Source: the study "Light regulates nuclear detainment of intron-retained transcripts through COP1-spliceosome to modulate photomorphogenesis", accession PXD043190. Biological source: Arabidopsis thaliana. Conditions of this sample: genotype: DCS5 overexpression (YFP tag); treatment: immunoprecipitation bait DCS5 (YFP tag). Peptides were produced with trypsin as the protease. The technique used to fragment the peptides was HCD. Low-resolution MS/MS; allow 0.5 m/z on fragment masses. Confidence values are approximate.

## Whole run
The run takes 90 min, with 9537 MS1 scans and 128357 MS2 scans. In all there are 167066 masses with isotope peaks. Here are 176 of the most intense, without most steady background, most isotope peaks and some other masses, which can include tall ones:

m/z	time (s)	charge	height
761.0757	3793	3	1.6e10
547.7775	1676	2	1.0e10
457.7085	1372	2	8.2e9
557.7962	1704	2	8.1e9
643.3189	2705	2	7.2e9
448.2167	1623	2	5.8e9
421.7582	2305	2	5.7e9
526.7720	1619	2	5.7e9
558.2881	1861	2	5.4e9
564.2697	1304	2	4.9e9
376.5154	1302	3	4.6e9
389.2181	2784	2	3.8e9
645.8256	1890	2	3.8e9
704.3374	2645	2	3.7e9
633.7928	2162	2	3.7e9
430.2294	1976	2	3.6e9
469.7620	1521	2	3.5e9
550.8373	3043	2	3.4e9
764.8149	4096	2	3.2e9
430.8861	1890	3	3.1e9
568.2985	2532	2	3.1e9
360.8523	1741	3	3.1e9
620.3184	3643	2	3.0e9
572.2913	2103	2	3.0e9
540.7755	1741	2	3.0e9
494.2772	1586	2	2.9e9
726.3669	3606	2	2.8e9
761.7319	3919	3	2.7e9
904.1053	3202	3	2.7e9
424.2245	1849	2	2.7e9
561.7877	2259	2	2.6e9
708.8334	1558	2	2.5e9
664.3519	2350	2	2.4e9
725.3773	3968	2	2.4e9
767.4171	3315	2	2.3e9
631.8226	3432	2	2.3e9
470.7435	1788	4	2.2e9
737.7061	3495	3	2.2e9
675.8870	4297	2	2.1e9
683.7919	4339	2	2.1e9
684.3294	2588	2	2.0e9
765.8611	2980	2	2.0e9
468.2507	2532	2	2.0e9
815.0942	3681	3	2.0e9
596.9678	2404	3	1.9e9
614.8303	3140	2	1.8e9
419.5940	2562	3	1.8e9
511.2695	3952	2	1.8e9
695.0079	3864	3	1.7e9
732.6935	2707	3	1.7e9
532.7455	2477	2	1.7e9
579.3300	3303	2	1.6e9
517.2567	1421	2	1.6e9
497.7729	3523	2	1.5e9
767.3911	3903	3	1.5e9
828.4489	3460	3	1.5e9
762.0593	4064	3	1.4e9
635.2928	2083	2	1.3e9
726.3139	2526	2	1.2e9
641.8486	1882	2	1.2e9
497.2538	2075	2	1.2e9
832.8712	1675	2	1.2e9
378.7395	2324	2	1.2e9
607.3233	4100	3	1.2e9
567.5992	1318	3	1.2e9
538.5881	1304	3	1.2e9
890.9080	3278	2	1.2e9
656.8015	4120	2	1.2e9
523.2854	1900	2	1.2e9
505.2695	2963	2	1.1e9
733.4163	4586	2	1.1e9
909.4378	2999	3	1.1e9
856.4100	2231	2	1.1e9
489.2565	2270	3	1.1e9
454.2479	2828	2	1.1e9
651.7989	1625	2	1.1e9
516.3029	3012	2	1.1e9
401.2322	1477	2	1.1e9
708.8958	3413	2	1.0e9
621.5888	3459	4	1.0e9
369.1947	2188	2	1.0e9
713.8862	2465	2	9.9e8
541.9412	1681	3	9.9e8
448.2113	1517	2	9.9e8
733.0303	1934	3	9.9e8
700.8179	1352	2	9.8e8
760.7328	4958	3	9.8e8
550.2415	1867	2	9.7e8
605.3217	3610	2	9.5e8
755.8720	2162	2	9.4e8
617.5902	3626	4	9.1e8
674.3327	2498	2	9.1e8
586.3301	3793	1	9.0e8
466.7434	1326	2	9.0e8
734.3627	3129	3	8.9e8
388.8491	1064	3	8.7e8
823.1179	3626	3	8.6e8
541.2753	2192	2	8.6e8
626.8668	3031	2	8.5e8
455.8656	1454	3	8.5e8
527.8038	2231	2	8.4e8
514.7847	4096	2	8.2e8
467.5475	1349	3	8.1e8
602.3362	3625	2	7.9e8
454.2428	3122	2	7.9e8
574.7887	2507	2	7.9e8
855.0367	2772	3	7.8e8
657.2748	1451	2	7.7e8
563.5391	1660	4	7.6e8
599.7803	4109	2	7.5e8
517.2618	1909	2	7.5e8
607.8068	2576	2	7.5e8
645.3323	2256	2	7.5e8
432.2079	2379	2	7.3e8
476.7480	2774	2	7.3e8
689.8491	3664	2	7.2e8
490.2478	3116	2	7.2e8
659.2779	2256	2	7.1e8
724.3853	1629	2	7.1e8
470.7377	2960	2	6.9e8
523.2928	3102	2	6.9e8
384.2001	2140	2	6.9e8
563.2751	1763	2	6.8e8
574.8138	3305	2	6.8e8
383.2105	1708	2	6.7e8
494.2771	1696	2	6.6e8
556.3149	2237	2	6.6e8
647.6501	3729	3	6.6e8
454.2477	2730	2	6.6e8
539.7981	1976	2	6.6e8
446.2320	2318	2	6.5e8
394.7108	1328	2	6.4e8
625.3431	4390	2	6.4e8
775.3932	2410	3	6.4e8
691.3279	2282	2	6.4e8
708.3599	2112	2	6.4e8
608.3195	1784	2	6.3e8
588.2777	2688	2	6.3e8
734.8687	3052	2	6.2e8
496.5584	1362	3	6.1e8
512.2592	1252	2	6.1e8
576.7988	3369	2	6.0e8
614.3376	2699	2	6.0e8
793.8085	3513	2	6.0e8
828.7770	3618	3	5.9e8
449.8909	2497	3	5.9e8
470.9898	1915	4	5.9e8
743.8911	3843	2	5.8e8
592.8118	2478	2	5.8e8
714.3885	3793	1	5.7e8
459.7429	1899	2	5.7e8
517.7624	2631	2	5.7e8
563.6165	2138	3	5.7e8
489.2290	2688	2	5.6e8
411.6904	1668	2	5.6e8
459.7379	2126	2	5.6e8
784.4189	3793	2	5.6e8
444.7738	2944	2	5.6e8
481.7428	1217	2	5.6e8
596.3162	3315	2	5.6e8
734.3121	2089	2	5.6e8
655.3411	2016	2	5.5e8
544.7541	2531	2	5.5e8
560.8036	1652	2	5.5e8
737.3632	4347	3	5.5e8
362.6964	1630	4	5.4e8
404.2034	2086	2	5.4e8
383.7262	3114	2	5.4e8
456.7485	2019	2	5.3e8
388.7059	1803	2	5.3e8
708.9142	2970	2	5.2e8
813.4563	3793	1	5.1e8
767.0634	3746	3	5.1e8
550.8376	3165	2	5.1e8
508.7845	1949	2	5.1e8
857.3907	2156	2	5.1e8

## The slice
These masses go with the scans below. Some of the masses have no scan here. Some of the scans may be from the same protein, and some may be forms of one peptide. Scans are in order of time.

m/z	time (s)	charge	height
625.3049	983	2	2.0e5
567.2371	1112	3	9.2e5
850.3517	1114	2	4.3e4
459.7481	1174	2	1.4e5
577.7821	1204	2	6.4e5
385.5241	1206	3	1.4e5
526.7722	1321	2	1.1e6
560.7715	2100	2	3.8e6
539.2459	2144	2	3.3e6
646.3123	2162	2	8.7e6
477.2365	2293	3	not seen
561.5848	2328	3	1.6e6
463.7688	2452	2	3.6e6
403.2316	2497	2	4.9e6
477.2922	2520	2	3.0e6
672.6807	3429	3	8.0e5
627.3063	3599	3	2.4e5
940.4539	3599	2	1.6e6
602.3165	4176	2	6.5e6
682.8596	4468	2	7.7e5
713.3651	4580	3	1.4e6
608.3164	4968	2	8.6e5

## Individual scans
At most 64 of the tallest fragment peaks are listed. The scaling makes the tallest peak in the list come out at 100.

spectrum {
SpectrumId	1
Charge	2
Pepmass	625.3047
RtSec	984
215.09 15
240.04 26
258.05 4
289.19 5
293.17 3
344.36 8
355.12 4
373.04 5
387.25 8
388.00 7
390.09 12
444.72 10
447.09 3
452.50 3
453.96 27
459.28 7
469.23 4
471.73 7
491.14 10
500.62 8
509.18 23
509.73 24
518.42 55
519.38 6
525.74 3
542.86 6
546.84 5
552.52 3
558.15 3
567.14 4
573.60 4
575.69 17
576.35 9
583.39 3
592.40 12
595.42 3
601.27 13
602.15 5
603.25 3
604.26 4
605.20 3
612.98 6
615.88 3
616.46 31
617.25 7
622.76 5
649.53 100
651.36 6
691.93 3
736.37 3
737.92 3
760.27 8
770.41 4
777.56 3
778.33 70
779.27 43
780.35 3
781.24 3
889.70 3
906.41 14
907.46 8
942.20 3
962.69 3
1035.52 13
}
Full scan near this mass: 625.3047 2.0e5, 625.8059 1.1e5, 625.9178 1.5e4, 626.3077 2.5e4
Interpretation: VDEKEGTTTGGR (0.99)
From: Thylakoid soluble phosphoprotein (F13I12.120, Q9SD66)
Marked peaks: 289.19 = y3; 390.09 = y4; 491.14 = y5; 592.40 = y6; 649.53 = y7; 778.33 = y8; 906.41 = y9; 453.96 = y9 2+; 1035.52 = y10; 518.42 = y10 2+; 575.69 = y11 2+; 215.09 = b2; 601.27 = b5; 760.27 = y8-H2O; 444.72 = y9-H2O 2+; 583.39 = b5-H2O; 616.46 = precursor-H2O 2+; 602.15 = b5 13C; 779.27 = y8 13C; 907.46 = y9 13C

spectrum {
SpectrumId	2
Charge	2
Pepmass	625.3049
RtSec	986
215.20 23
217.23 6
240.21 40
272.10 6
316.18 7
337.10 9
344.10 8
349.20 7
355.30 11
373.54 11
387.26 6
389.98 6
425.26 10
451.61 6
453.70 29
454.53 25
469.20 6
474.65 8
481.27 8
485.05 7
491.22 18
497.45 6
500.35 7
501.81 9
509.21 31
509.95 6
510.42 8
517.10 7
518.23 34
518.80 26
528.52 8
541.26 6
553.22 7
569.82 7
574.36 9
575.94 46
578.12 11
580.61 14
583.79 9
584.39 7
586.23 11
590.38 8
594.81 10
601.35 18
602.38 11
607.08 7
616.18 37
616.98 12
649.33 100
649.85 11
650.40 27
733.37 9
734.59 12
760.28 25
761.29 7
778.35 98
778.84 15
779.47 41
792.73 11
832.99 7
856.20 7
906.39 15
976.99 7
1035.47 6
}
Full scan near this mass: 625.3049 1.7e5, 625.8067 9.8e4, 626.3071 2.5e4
The same precursor as scan 1 and at about the same time. Recurring here: that scan's y5, y7, y8, y9, y9 2+, y10, y10 2+ and y11 2+.
Interpretation: VDEKEGTTTGGR (0.99)
From: Thylakoid soluble phosphoprotein (F13I12.120, Q9SD66)
Marked peaks: 491.22 = y5; 649.33 = y7; 778.35 = y8; 906.39 = y9; 453.70 = y9 2+; 1035.47 = y10; 518.23 = y10 2+; 575.94 = y11 2+; 215.20 = b2; 344.10 = b3; 601.35 = b5; 481.27 = b9 2+; 272.10 = y3-NH3; 574.36 = y6-H2O; 760.28 = y8-H2O; 584.39 = b5-NH3; 316.18 = a3; 616.18 = precursor-H2O 2+

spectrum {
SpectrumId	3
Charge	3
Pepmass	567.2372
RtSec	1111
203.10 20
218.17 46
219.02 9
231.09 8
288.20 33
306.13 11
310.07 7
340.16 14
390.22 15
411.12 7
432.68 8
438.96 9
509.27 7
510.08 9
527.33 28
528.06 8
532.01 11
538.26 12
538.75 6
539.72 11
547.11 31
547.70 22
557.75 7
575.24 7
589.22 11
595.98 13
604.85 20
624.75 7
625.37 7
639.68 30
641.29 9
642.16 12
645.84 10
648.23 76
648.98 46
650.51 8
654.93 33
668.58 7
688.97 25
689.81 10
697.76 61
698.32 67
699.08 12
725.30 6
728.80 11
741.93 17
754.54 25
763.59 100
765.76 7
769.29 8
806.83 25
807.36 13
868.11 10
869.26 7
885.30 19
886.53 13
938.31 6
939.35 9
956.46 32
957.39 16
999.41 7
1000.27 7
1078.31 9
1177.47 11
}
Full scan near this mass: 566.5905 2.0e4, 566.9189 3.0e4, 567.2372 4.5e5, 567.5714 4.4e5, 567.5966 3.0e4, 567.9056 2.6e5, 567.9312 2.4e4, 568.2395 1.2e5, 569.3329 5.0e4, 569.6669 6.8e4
Interpretation: SSMVSDHANEDHGDAK (0.99)
From: hypothetical protein (At3g04470, A0A384KM82)
Marked peaks: 218.17 = y2; 390.22 = y4; 527.33 = y5; 642.16 = y6; 885.30 = y8; 956.46 = y9; 547.11 = y10 2+; 604.85 = y11 2+; 648.23 = y12 2+; 432.68 = y12 3+; 697.76 = y13 2+; 763.59 = y14 2+; 806.83 = y15 2+; 306.13 = b3; 741.93 = b14 2+; 625.37 = y6-NH3; 595.98 = y11-H2O 2+; 688.97 = y13-H2O 2+; 288.20 = b3-H2O; 589.22 = b6-H2O; 538.26 = y10-H2O 2+ or y15 3+; 957.39 = y9 13C

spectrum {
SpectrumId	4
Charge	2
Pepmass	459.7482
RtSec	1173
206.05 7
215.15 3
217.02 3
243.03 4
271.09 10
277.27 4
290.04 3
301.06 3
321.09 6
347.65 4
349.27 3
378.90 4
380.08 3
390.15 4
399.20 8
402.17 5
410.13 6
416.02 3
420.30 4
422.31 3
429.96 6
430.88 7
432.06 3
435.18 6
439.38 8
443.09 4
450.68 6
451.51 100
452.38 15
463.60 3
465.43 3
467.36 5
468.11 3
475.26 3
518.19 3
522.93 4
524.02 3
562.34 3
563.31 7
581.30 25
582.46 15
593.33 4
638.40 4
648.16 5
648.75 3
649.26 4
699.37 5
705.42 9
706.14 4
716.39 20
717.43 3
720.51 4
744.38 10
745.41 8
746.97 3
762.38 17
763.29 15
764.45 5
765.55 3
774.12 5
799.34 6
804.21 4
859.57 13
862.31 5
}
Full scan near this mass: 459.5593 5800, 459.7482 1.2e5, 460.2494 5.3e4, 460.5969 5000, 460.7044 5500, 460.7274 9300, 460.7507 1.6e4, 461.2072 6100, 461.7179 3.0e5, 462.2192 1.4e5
Interpretation: RGGPVGGYR (0.99)
From: RGG repeats nuclear RNA binding protein B (RGGB, O23593)
Marked peaks: 705.42 = y7; 762.38 = y8; 271.09 = b3; 467.36 = b5; 581.30 = b7; 744.38 = b8; 435.18 = y4-NH3; 563.31 = b7-H2O; 716.39 = a8

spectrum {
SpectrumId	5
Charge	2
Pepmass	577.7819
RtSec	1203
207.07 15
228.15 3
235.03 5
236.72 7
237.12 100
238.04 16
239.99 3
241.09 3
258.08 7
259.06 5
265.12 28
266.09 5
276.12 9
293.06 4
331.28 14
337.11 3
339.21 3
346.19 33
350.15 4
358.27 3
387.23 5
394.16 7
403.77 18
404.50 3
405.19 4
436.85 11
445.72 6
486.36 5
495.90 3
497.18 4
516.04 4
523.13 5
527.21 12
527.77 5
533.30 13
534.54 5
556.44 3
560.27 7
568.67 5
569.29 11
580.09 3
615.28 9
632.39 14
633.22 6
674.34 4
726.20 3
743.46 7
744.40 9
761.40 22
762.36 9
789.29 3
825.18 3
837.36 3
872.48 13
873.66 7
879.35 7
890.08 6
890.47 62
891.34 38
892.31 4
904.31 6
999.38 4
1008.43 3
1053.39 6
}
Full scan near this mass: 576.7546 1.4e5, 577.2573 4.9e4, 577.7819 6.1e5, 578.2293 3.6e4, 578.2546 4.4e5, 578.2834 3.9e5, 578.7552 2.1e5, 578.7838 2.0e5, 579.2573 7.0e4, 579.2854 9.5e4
Interpretation: TYEEVKEEK (0.99)
From: protein SLOW GREEN 1, chloroplastic (SG1, Q9LS48)
Marked peaks: 276.12 = y2; 405.19 = y3; 533.30 = y4; 632.39 = y5; 761.40 = y6; 890.47 = y7; 445.72 = y7 2+; 527.21 = y8 2+; 265.12 = b2; 394.16 = b3; 523.13 = b4; 879.35 = b7; 1008.43 = b8; 387.23 = y3-H2O; 615.28 = y5-NH3; 743.46 = y6-H2O; 744.40 = y6-NH3; 872.48 = y7-H2O; 436.85 = y7-H2O 2+; 237.12 = a2; 633.22 = y5 13C; 762.36 = y6 13C; 873.66 = y7-H2O 13C; 891.34 = y7 13C

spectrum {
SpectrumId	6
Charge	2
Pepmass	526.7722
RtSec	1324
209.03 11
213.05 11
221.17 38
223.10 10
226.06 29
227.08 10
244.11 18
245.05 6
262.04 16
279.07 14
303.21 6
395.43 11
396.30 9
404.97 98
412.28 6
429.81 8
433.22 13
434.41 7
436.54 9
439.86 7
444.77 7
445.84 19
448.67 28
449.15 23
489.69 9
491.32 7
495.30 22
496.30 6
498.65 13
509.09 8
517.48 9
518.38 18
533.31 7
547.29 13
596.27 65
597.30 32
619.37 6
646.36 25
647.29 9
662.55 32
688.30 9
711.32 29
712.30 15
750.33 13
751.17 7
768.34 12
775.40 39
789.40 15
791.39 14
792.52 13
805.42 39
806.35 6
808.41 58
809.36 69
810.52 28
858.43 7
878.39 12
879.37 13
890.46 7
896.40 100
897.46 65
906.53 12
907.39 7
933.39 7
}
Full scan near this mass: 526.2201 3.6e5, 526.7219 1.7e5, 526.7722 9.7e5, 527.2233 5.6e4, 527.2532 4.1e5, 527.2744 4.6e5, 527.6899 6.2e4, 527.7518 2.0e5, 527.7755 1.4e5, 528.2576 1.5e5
Interpretation: GVSYVREDK (0.99)
From: Tetratricopeptide repeat domain-containing protein PYG7, chloroplastic (PYG7, B9DHG0)
Marked peaks: 262.04 = y2; 547.29 = y4; 646.36 = y5; 809.36 = y6; 896.40 = y7; 448.67 = y7 2+; 244.11 = b3; 791.39 = b7; 906.53 = b8; 879.37 = y7-NH3; 439.86 = y7-H2O 2+; 226.06 = b3-H2O; 878.39 = y7-H2O or a8; 647.29 = y5 13C; 810.52 = y6 13C; 897.46 = y7 13C; 907.39 = b8 13C

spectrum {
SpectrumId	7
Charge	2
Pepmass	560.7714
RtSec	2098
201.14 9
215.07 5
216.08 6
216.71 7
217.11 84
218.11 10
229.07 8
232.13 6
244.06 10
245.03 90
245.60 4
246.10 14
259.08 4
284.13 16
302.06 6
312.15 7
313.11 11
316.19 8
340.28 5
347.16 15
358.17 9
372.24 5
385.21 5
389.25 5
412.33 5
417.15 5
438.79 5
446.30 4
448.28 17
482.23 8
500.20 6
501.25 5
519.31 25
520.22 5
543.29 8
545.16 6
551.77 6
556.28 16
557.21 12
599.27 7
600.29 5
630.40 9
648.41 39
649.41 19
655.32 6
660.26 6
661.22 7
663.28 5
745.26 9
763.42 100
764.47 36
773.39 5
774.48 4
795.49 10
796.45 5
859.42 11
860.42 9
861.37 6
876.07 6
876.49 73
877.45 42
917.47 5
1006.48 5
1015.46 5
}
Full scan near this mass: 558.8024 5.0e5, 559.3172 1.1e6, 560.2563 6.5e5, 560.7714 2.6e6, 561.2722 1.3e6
Interpretation: DELDEATTVK (0.99)
From: Vacuolar sorting protein 18 (VPS18, F4IDS7)
Marked peaks: 347.16 = y3; 448.28 = y4; 519.31 = y5; 648.41 = y6; 763.42 = y7; 876.49 = y8; 438.79 = y8 2+; 245.03 = b2; 358.17 = b3; 229.07 = y2-NH3; 630.40 = y6-H2O; 859.42 = y8-NH3; 340.28 = b3-H2O; 655.32 = b6-H2O; 217.11 = a2; 551.77 = precursor-H2O 2+; 520.22 = y5 13C; 649.41 = y6 13C; 764.47 = y7 13C; 877.45 = y8 13C

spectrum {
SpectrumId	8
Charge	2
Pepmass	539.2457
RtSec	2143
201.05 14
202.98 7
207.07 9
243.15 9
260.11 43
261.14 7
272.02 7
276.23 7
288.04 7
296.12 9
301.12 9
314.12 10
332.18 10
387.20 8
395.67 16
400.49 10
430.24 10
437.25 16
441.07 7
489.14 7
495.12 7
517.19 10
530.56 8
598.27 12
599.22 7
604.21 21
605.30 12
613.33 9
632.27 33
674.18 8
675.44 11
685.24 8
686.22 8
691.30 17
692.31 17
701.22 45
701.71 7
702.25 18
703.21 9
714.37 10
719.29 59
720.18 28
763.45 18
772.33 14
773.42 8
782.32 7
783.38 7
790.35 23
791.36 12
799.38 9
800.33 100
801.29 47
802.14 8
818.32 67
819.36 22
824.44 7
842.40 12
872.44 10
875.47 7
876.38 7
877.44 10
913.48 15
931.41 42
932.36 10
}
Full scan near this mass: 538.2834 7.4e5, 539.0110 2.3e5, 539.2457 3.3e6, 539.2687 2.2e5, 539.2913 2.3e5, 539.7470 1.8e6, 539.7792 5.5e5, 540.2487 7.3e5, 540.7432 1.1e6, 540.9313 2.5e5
Interpretation: DSEYHSVIQ (0.99)
From: Vacuolar sorting protein 18 (VPS18, F4IDS7)
Marked peaks: 260.11 = y2; 875.47 = y7; 202.98 = b2; 332.18 = b3; 495.12 = b4; 632.27 = b5; 719.29 = b6; 818.32 = b7; 931.41 = b8; 243.15 = y2-NH3; 314.12 = b3-H2O; 701.22 = b6-H2O; 800.33 = b7-H2O; 913.48 = b8-H2O; 604.21 = a5; 691.30 = a6; 790.35 = a7; 720.18 = b6 13C; 801.29 = b7-H2O 13C; 819.36 = b7 13C; 932.36 = b8 13C

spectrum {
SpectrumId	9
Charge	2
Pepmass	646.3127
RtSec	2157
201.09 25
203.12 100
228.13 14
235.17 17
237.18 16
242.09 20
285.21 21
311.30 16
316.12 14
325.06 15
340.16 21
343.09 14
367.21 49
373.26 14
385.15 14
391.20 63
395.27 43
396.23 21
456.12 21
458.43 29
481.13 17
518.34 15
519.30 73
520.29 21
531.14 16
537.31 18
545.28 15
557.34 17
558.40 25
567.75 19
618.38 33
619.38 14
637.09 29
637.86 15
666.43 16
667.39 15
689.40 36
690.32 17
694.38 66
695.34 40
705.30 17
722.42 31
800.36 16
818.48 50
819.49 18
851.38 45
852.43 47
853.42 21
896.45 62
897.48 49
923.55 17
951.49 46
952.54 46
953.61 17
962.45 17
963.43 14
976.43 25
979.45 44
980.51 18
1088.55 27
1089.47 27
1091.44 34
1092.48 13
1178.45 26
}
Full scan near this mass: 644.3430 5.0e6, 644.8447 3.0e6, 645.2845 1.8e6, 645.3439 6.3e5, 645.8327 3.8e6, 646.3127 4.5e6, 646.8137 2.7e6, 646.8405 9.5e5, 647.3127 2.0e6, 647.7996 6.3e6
Interpretation: LSDGTEAVKPGSM (0.99)
From: Vacuolar sorting protein 18 (VPS18, F4IDS7)
Marked peaks: 237.18 = y2; 391.20 = y4; 519.30 = y5; 618.38 = y6; 689.40 = y7; 818.48 = y8; 976.43 = y10; 1091.44 = y11; 1178.45 = y12; 201.09 = b2; 316.12 = b3; 373.26 = b4; 520.29 = y5 13C; 619.38 = y6 13C; 690.32 = y7 13C; 819.49 = y8 13C; 1092.48 = y11 13C

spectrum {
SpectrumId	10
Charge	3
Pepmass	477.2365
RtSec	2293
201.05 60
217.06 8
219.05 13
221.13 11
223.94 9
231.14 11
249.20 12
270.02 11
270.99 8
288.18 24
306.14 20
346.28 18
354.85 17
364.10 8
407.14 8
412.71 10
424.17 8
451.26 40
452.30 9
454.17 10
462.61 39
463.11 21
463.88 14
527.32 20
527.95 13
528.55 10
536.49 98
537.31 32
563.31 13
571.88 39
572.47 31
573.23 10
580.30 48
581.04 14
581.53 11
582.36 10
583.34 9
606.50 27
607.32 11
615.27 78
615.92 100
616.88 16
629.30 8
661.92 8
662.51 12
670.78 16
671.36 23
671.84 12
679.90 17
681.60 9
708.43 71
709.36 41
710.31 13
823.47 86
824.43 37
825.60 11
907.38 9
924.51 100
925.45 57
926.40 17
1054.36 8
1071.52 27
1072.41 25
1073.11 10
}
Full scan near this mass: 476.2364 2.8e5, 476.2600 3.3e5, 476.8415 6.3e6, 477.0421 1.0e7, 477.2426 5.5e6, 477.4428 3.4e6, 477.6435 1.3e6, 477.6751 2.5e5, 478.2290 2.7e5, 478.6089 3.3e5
Interpretation: AESAFTDKEYLR (0.99)
From: Vacuolar sorting protein 18 (VPS18, F4IDS7)
Marked peaks: 288.18 = y2; 451.26 = y3; 580.30 = y4; 708.43 = y5; 354.85 = y5 2+; 823.47 = y6; 412.71 = y6 2+; 924.51 = y7; 462.61 = y7 2+; 1071.52 = y8; 536.49 = y8 2+; 615.27 = y10 2+; 679.90 = y11 2+; 201.05 = b2; 571.88 = b10 2+ or y9 2+; 452.30 = y3 13C; 709.36 = y5 13C; 824.43 = y6 13C; 925.45 = y7 13C

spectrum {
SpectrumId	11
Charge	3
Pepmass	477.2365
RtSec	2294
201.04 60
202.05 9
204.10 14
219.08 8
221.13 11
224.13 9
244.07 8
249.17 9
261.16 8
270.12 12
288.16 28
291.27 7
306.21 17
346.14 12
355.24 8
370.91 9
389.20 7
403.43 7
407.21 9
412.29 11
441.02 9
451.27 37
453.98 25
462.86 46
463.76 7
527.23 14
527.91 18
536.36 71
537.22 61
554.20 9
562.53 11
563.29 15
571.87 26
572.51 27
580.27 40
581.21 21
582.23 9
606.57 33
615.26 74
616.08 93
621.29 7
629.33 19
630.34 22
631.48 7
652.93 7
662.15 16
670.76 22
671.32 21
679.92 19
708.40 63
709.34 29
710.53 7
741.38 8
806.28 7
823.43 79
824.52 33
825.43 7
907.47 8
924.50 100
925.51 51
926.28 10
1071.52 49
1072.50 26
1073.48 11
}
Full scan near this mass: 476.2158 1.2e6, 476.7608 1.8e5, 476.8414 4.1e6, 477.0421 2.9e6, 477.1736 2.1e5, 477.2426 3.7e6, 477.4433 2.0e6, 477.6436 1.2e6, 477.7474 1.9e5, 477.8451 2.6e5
Same precursor as scan 10 and at about the same time. The peaks in common include scan 10's y6, y6 2+, y7, y7 2+, y8, y8 2+, y10 2+ and y11 2+.
Interpretation: AESAFTDKEYLR (0.99)
From: Vacuolar sorting protein 18 (VPS18, F4IDS7)
Marked peaks: 451.27 = y3; 580.27 = y4; 708.40 = y5; 823.43 = y6; 412.29 = y6 2+; 924.50 = y7; 462.86 = y7 2+; 1071.52 = y8; 536.36 = y8 2+; 615.26 = y10 2+; 679.92 = y11 2+; 201.04 = b2; 403.43 = y6-H2O 2+; 907.47 = y7-NH3; 527.23 = y8-H2O 2+; 270.12 = b3-H2O or y2-H2O; 288.16 = y2 or b3; 571.87 = b10 2+ or y9 2+; 709.34 = y5 13C; 824.52 = y6 13C; 925.51 = y7 13C; 1072.50 = y8 13C

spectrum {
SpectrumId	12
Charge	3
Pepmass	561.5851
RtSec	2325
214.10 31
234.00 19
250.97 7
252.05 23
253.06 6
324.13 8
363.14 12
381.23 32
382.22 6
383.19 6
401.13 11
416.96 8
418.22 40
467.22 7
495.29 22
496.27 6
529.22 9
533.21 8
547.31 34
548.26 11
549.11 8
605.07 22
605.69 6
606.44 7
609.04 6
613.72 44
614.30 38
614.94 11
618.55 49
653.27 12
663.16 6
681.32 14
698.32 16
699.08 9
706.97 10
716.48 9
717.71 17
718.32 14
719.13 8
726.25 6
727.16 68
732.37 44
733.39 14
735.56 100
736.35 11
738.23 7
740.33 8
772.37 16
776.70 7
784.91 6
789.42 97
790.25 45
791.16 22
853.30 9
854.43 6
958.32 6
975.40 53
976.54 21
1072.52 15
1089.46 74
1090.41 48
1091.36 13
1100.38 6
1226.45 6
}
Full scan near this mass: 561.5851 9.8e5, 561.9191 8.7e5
Interpretation: NVGWHNWGNAENER (0.99)
From: Pectinesterase 31 (PME31, Q9LVQ0)
Marked peaks: 418.22 = y3; 547.31 = y4; 732.37 = y6; 789.42 = y7; 975.40 = y8; 1089.46 = y9; 1226.45 = y10; 613.72 = y10 2+; 706.97 = y11 2+; 735.56 = y12 2+; 784.91 = y13 2+; 214.10 = b2; 533.21 = b9 2+; 401.13 = y3-NH3; 529.22 = y4-H2O; 772.37 = y7-NH3; 1072.52 = y9-NH3; 726.25 = y12-H2O 2+; 467.22 = b8-H2O 2+; 681.32 = b12-H2O 2+; 548.26 = y4 13C; 733.39 = y6 13C; 790.25 = y7 13C; 976.54 = y8 13C; 1090.41 = y9 13C

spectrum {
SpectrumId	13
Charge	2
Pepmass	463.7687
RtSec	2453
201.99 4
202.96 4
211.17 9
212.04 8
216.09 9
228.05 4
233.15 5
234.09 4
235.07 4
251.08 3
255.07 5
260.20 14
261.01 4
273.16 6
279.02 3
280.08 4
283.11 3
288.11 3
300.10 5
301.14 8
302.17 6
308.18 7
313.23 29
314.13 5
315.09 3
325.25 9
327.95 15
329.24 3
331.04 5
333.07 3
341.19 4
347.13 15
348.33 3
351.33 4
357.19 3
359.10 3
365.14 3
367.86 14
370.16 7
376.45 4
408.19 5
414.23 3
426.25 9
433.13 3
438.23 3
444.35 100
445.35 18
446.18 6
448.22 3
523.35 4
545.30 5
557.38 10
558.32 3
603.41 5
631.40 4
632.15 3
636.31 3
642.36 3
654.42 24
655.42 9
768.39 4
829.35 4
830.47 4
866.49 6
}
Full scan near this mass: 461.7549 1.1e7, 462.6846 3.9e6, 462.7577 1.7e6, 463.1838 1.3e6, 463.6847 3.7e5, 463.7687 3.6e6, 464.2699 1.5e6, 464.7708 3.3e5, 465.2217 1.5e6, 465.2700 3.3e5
Interpretation: ASNPIPSKL (0.99)
From: Long chain acyl-CoA synthetase 7, peroxisomal (LACS7, Q8LKS5)
Marked peaks: 260.20 = y2; 347.13 = y3; 444.35 = y4; 557.38 = y5; 654.42 = y6; 327.95 = y6 2+; 768.39 = y7; 273.16 = b3; 370.16 = b4; 329.24 = y3-H2O; 426.25 = y4-H2O; 255.07 = b3-H2O; 445.35 = y4 13C; 558.32 = y5 13C; 655.42 = y6 13C

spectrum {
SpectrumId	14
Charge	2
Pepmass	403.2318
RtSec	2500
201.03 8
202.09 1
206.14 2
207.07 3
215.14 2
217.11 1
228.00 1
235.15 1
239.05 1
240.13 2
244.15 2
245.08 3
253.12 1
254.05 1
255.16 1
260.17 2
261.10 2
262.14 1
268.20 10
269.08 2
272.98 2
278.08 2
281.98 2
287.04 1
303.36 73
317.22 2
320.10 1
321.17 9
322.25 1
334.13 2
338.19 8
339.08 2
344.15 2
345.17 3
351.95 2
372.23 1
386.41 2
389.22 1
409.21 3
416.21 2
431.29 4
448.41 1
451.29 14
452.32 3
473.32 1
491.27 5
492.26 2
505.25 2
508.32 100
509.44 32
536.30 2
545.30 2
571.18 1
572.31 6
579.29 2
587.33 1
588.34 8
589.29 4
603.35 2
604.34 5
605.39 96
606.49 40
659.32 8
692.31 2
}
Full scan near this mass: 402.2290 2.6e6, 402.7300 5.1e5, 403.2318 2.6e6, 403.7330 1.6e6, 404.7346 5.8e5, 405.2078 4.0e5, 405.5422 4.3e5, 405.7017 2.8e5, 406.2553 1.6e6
Interpretation: LSPGIYR (0.90)
From: Pectinesterase 31 (PME31, Q9LVQ0)
Marked peaks: 338.19 = y2; 451.29 = y3; 508.32 = y4; 605.39 = y5; 303.36 = y5 2+; 201.03 = b2; 321.17 = y2-NH3; 491.27 = y4-NH3; 588.34 = y5-NH3; 452.32 = y3 13C; 492.26 = y4-NH3 13C; 509.44 = y4 13C; 589.29 = y5-NH3 13C; 606.49 = y5 13C

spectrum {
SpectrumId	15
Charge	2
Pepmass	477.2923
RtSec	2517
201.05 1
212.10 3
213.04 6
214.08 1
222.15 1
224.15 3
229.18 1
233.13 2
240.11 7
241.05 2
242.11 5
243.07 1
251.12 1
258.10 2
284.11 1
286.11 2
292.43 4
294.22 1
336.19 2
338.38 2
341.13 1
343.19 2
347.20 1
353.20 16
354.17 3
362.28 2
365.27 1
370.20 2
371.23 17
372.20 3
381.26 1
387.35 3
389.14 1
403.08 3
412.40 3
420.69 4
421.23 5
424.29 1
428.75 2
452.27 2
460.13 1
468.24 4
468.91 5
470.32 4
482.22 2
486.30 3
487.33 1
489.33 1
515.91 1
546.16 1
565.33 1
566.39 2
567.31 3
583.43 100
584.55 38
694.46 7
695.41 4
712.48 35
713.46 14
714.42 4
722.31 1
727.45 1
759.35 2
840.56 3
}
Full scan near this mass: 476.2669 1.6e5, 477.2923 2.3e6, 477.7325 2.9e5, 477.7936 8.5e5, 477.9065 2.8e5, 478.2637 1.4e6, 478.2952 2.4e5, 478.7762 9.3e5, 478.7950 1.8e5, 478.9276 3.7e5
Interpretation: GSLIVLSHK (0.75); else something else (0.25)
From: hypothetical protein (At3g04470, A0A384KM82), if the peptide is right
Marked peaks: 583.43 = y5; 258.10 = b3; 470.32 = b5; 240.11 = b3-H2O; 353.20 = b4-H2O or y3-H2O; 371.23 = y3 or b4; 584.55 = y5 13C

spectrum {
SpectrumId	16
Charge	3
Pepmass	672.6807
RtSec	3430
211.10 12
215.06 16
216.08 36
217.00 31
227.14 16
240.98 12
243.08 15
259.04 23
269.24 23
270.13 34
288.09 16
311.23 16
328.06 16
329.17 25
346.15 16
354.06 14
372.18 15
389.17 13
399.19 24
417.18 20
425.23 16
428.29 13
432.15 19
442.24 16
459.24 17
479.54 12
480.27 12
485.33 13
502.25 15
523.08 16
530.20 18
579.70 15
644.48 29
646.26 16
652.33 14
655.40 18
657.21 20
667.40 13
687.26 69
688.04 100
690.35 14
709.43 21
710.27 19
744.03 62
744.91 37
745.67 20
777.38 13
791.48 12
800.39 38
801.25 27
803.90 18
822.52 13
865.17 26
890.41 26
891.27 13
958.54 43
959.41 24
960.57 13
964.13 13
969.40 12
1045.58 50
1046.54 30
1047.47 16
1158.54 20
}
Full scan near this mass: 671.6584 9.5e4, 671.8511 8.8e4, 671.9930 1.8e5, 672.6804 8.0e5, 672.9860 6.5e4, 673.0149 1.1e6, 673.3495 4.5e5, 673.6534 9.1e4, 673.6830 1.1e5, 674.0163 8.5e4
Interpretation: ASEELISQISPSKDVYLH (0.99)
From: GCN5-related N-acetyltransferase 5, chloroplastic (GNAT5, Q9LR91)
Marked peaks: 269.24 = y2; 432.15 = y3; 646.26 = y5; 958.54 = y8; 1045.58 = y9; 687.26 = y12 2+; 744.03 = y13 2+; 800.39 = y14 2+; 865.17 = y15 2+; 288.09 = b3; 417.18 = b4; 270.13 = b3-H2O; 399.19 = b4-H2O; 389.17 = a4; 502.25 = a5; 959.41 = y8 13C; 1046.54 = y9 13C

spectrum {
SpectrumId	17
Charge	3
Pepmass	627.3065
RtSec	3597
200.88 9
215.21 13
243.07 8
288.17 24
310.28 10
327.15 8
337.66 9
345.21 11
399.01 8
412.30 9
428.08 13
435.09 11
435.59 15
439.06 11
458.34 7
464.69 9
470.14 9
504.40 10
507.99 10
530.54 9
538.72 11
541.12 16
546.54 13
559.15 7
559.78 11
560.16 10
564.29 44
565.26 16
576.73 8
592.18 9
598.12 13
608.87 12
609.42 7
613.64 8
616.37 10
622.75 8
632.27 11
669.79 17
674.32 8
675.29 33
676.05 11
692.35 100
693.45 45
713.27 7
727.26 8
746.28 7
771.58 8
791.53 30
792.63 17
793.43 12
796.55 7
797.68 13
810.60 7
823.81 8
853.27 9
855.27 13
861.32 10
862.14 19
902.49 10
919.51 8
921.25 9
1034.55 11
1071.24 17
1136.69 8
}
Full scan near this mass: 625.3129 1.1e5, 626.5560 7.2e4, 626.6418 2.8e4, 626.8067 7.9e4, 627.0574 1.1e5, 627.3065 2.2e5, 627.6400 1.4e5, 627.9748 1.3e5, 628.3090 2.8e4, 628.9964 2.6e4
Interpretation: EASGLTGETDQVQEFIR (0.99)
From: Signal recognition particle receptor subunit beta (MSF3.15, A0A1P8AY88)
Marked peaks: 564.29 = y4; 692.35 = y5; 791.53 = y6; 919.51 = y7; 1034.55 = y8; 345.21 = b4; 458.34 = b5; 616.37 = b7; 674.32 = y5-H2O; 675.29 = y5-NH3; 902.49 = y7-NH3; 327.15 = b4-H2O; 727.26 = b8-H2O; 288.17 = y2 or b3; 565.26 = y4 13C; 693.45 = y5 13C; 792.63 = y6 13C

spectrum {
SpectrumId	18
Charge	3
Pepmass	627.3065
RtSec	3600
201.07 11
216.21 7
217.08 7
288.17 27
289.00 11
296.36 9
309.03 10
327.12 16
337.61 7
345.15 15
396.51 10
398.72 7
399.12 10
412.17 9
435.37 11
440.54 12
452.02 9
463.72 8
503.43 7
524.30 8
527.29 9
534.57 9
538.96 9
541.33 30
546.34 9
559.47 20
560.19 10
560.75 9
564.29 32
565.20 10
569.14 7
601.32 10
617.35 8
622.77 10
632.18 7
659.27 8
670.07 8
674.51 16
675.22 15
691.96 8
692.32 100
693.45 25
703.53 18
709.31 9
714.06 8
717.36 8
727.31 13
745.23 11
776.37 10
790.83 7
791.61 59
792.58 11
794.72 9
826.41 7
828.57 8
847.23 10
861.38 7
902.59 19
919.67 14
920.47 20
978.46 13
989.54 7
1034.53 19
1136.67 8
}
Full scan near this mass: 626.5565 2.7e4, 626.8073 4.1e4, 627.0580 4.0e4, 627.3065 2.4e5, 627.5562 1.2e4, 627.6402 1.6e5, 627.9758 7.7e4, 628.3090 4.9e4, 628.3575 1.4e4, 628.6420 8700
The same precursor as scan 17 and at about the same time. Shared peaks include scan 17's b4, y4, y5, y6, y7 and y8.
Interpretation: EASGLTGETDQVQEFIR (0.99)
From: Signal recognition particle receptor subunit beta (MSF3.15, A0A1P8AY88)
Marked peaks: 435.37 = y3; 564.29 = y4; 692.32 = y5; 791.61 = y6; 396.51 = y6 2+; 919.67 = y7; 1034.53 = y8; 201.07 = b2; 345.15 = b4; 745.23 = b8; 659.27 = b13 2+; 546.34 = y4-H2O; 327.12 = b4-H2O; 541.33 = b6-H2O; 727.31 = b8-H2O; 288.17 = y2 or b3; 559.47 = b6 or y9-H2O 2+; 565.20 = y4 13C; 693.45 = y5 13C; 792.58 = y6 13C

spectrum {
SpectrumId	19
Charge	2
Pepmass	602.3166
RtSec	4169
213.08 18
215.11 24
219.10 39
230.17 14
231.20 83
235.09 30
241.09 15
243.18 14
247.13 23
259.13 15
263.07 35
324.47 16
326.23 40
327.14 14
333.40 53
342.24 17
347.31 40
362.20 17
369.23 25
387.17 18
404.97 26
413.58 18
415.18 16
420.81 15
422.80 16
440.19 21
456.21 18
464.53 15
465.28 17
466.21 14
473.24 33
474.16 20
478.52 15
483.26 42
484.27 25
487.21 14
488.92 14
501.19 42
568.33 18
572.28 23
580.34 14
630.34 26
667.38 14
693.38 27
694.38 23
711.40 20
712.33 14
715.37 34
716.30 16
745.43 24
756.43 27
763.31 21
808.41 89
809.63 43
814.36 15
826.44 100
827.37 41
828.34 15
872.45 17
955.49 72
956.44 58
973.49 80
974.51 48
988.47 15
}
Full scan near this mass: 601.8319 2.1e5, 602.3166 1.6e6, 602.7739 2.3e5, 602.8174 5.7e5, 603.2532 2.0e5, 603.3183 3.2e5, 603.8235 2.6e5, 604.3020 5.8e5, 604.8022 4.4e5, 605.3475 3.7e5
Interpretation: EEKNPIDFVL (0.99)
From: Thylakoid soluble phosphoprotein (F13I12.120, Q9SD66)
Marked peaks: 259.13 = b2; 387.17 = b3; 501.19 = b4; 711.40 = b6; 826.44 = b7; 973.49 = b8; 241.09 = b2-H2O; 369.23 = b3-H2O; 483.26 = b4-H2O; 580.34 = b5-H2O; 693.38 = b6-H2O; 808.41 = b7-H2O; 955.49 = b8-H2O; 231.20 = y2 or a2; 473.24 = y8 2+ or a4; 827.37 = b7 13C; 974.51 = b8 13C

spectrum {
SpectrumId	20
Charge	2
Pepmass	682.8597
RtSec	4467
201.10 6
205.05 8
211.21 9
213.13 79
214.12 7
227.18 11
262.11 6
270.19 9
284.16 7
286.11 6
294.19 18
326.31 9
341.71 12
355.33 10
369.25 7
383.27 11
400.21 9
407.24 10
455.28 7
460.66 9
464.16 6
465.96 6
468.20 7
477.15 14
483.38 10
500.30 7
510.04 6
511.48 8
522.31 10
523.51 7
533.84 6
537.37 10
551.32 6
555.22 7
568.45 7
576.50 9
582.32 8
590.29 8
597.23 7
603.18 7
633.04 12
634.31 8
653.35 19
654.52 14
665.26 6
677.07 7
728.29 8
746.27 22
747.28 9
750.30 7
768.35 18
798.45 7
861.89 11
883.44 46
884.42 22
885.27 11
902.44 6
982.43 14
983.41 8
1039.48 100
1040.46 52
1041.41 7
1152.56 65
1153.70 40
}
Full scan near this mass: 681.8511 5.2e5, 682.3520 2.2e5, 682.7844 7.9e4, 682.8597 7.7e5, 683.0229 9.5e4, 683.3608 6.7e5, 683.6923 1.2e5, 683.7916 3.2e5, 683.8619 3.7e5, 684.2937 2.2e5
Interpretation: VLLGVDDMDIFK (0.85); else VILGVDDMDIFK (0.15)
From: Alpha,alpha-trehalose-phosphate synthase [UDP-forming] 5 (TPS5, O23617)
Marked peaks for the first candidate: 294.19 = y2; 407.24 = y3; 522.31 = y4; 653.35 = y5; 768.35 = y6; 883.44 = y7; 982.43 = y8; 1039.48 = y9; 1152.56 = y10; 213.13 = b2; 326.31 = b3; 383.27 = b4; 597.23 = b6; 750.30 = y6-H2O; 355.33 = a4; 884.42 = y7 13C; 983.41 = y8 13C; 1040.46 = y9 13C; 1153.70 = y10 13C

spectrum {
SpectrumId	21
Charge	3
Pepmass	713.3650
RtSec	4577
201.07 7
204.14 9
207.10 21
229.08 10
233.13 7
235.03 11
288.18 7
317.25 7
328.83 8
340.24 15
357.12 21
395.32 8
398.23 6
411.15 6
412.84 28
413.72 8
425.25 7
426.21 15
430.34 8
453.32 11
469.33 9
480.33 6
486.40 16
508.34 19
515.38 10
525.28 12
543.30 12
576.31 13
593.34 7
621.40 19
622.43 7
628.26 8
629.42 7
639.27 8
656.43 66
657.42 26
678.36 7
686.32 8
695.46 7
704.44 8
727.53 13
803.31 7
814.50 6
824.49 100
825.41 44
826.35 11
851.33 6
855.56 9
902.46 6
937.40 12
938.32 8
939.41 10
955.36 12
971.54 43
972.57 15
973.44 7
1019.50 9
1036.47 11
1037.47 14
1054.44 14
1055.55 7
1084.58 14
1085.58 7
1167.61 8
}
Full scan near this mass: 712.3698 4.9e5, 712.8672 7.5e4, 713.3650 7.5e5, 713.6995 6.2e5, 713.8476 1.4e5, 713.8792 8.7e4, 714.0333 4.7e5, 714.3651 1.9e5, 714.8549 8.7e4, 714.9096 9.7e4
Interpretation: SFYNPGSDSVIFPAPELIGK (0.99)
From: 1-aminocyclopropane-1-carboxylate oxidase 4 (ACO4, Q06588)
Marked peaks: 204.14 = y2; 317.25 = y3; 430.34 = y4; 656.43 = y6; 328.83 = y6 2+; 727.53 = y7; 824.49 = y8; 412.84 = y8 2+; 971.54 = y9; 486.40 = y9 2+; 1084.58 = y10; 543.30 = y10 2+; 235.03 = b2; 398.23 = b3; 955.36 = b9; 1054.44 = b10; 1167.61 = b11; 851.33 = b8-NH3; 937.40 = b9-H2O; 1036.47 = b10-H2O; 902.46 = b17-H2O 2+; 207.10 = a2; 657.42 = y6 13C; 825.41 = y8 13C; 972.57 = y9 13C; 1055.55 = b10 13C; 1085.58 = y10 13C

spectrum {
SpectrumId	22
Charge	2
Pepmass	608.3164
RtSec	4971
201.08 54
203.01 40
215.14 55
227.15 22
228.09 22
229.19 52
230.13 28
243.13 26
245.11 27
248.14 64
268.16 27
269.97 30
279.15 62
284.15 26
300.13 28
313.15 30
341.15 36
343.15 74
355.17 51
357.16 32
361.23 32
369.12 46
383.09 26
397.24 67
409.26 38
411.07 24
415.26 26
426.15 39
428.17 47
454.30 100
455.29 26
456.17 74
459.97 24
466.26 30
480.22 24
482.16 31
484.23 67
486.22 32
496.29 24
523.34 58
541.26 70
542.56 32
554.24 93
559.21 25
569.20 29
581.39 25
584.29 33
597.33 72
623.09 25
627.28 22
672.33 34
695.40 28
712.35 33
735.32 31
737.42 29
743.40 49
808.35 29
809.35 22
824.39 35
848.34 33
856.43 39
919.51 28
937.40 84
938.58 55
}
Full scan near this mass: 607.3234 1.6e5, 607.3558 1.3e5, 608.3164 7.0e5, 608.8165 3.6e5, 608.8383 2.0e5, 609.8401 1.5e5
Interpretation: DGPALSPVAEIF (0.99)
From: Alpha,alpha-trehalose-phosphate synthase [UDP-forming] 5 (TPS5, O23617)
Marked peaks: 279.15 = y2; 269.97 = b3; 341.15 = b4; 454.30 = b5; 541.26 = b6; 737.42 = b8; 808.35 = b9; 937.40 = b10; 919.51 = b10-H2O; 313.15 = a4; 455.29 = b5 13C; 938.58 = b10 13C

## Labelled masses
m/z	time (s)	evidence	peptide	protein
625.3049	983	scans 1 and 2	VDEKEGTTTGGR	F13I12.120
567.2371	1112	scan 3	SSMVSDHANEDHGDAK	hypothetical protein (A0A384KM82)
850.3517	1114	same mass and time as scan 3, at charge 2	SSMVSDHANEDHGDAK	hypothetical protein (A0A384KM82)
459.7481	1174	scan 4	RGGPVGGYR	RGGB
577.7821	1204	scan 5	TYEEVKEEK	SG1
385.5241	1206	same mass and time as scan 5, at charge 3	TYEEVKEEK	SG1
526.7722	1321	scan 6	GVSYVREDK	PYG7
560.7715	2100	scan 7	DELDEATTVK	VPS18
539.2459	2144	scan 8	DSEYHSVIQ	VPS18
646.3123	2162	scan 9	LSDGTEAVKPGSM	VPS18
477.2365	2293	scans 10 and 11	AESAFTDKEYLR	VPS18
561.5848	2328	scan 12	NVGWHNWGNAENER	PME31
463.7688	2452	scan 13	ASNPIPSKL	LACS7
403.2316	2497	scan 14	LSPGIYR	PME31
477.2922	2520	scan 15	GSLIVLSHK (uncertain)	hypothetical protein (A0A384KM82), if the peptide is right
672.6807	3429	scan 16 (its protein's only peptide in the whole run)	ASEELISQISPSKDVYLH	GNAT5 (rests on one peptide)
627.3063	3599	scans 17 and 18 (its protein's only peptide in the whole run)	EASGLTGETDQVQEFIR	MSF3.15 (rests on one peptide)
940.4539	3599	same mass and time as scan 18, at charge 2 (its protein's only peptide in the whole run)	EASGLTGETDQVQEFIR	MSF3.15 (rests on one peptide)
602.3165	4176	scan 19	EEKNPIDFVL	F13I12.120
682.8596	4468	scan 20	VLLGVDDMDIFK	TPS5
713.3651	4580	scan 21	SFYNPGSDSVIFPAPELIGK	ACO4
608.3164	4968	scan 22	DGPALSPVAEIF	TPS5

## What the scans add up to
- Scans 1, 2 and 19: 2 peptides of Thylakoid soluble phosphoprotein (F13I12.120, Q9SD66). These scans cover residues 30-39 and 58-69 of its 100 residues.
- Scans 7, 8, 9, 10 and 11: 4 peptides of Vacuolar sorting protein 18 (VPS18, F4IDS7). These scans cover residues 281-293, 398-409, 488-496 and 507-516 of its 988 residues.
- Scans 12 and 14: 2 peptides of Pectinesterase 31 (PME31, Q9LVQ0). These scans cover residues 39-45 and 243-256 of its 317 residues.
- Scans 20 and 22: 2 peptides of Alpha,alpha-trehalose-phosphate synthase [UDP-forming] 5 (TPS5, O23617). These scans cover residues 336-347 and 800-811 of its 862 residues.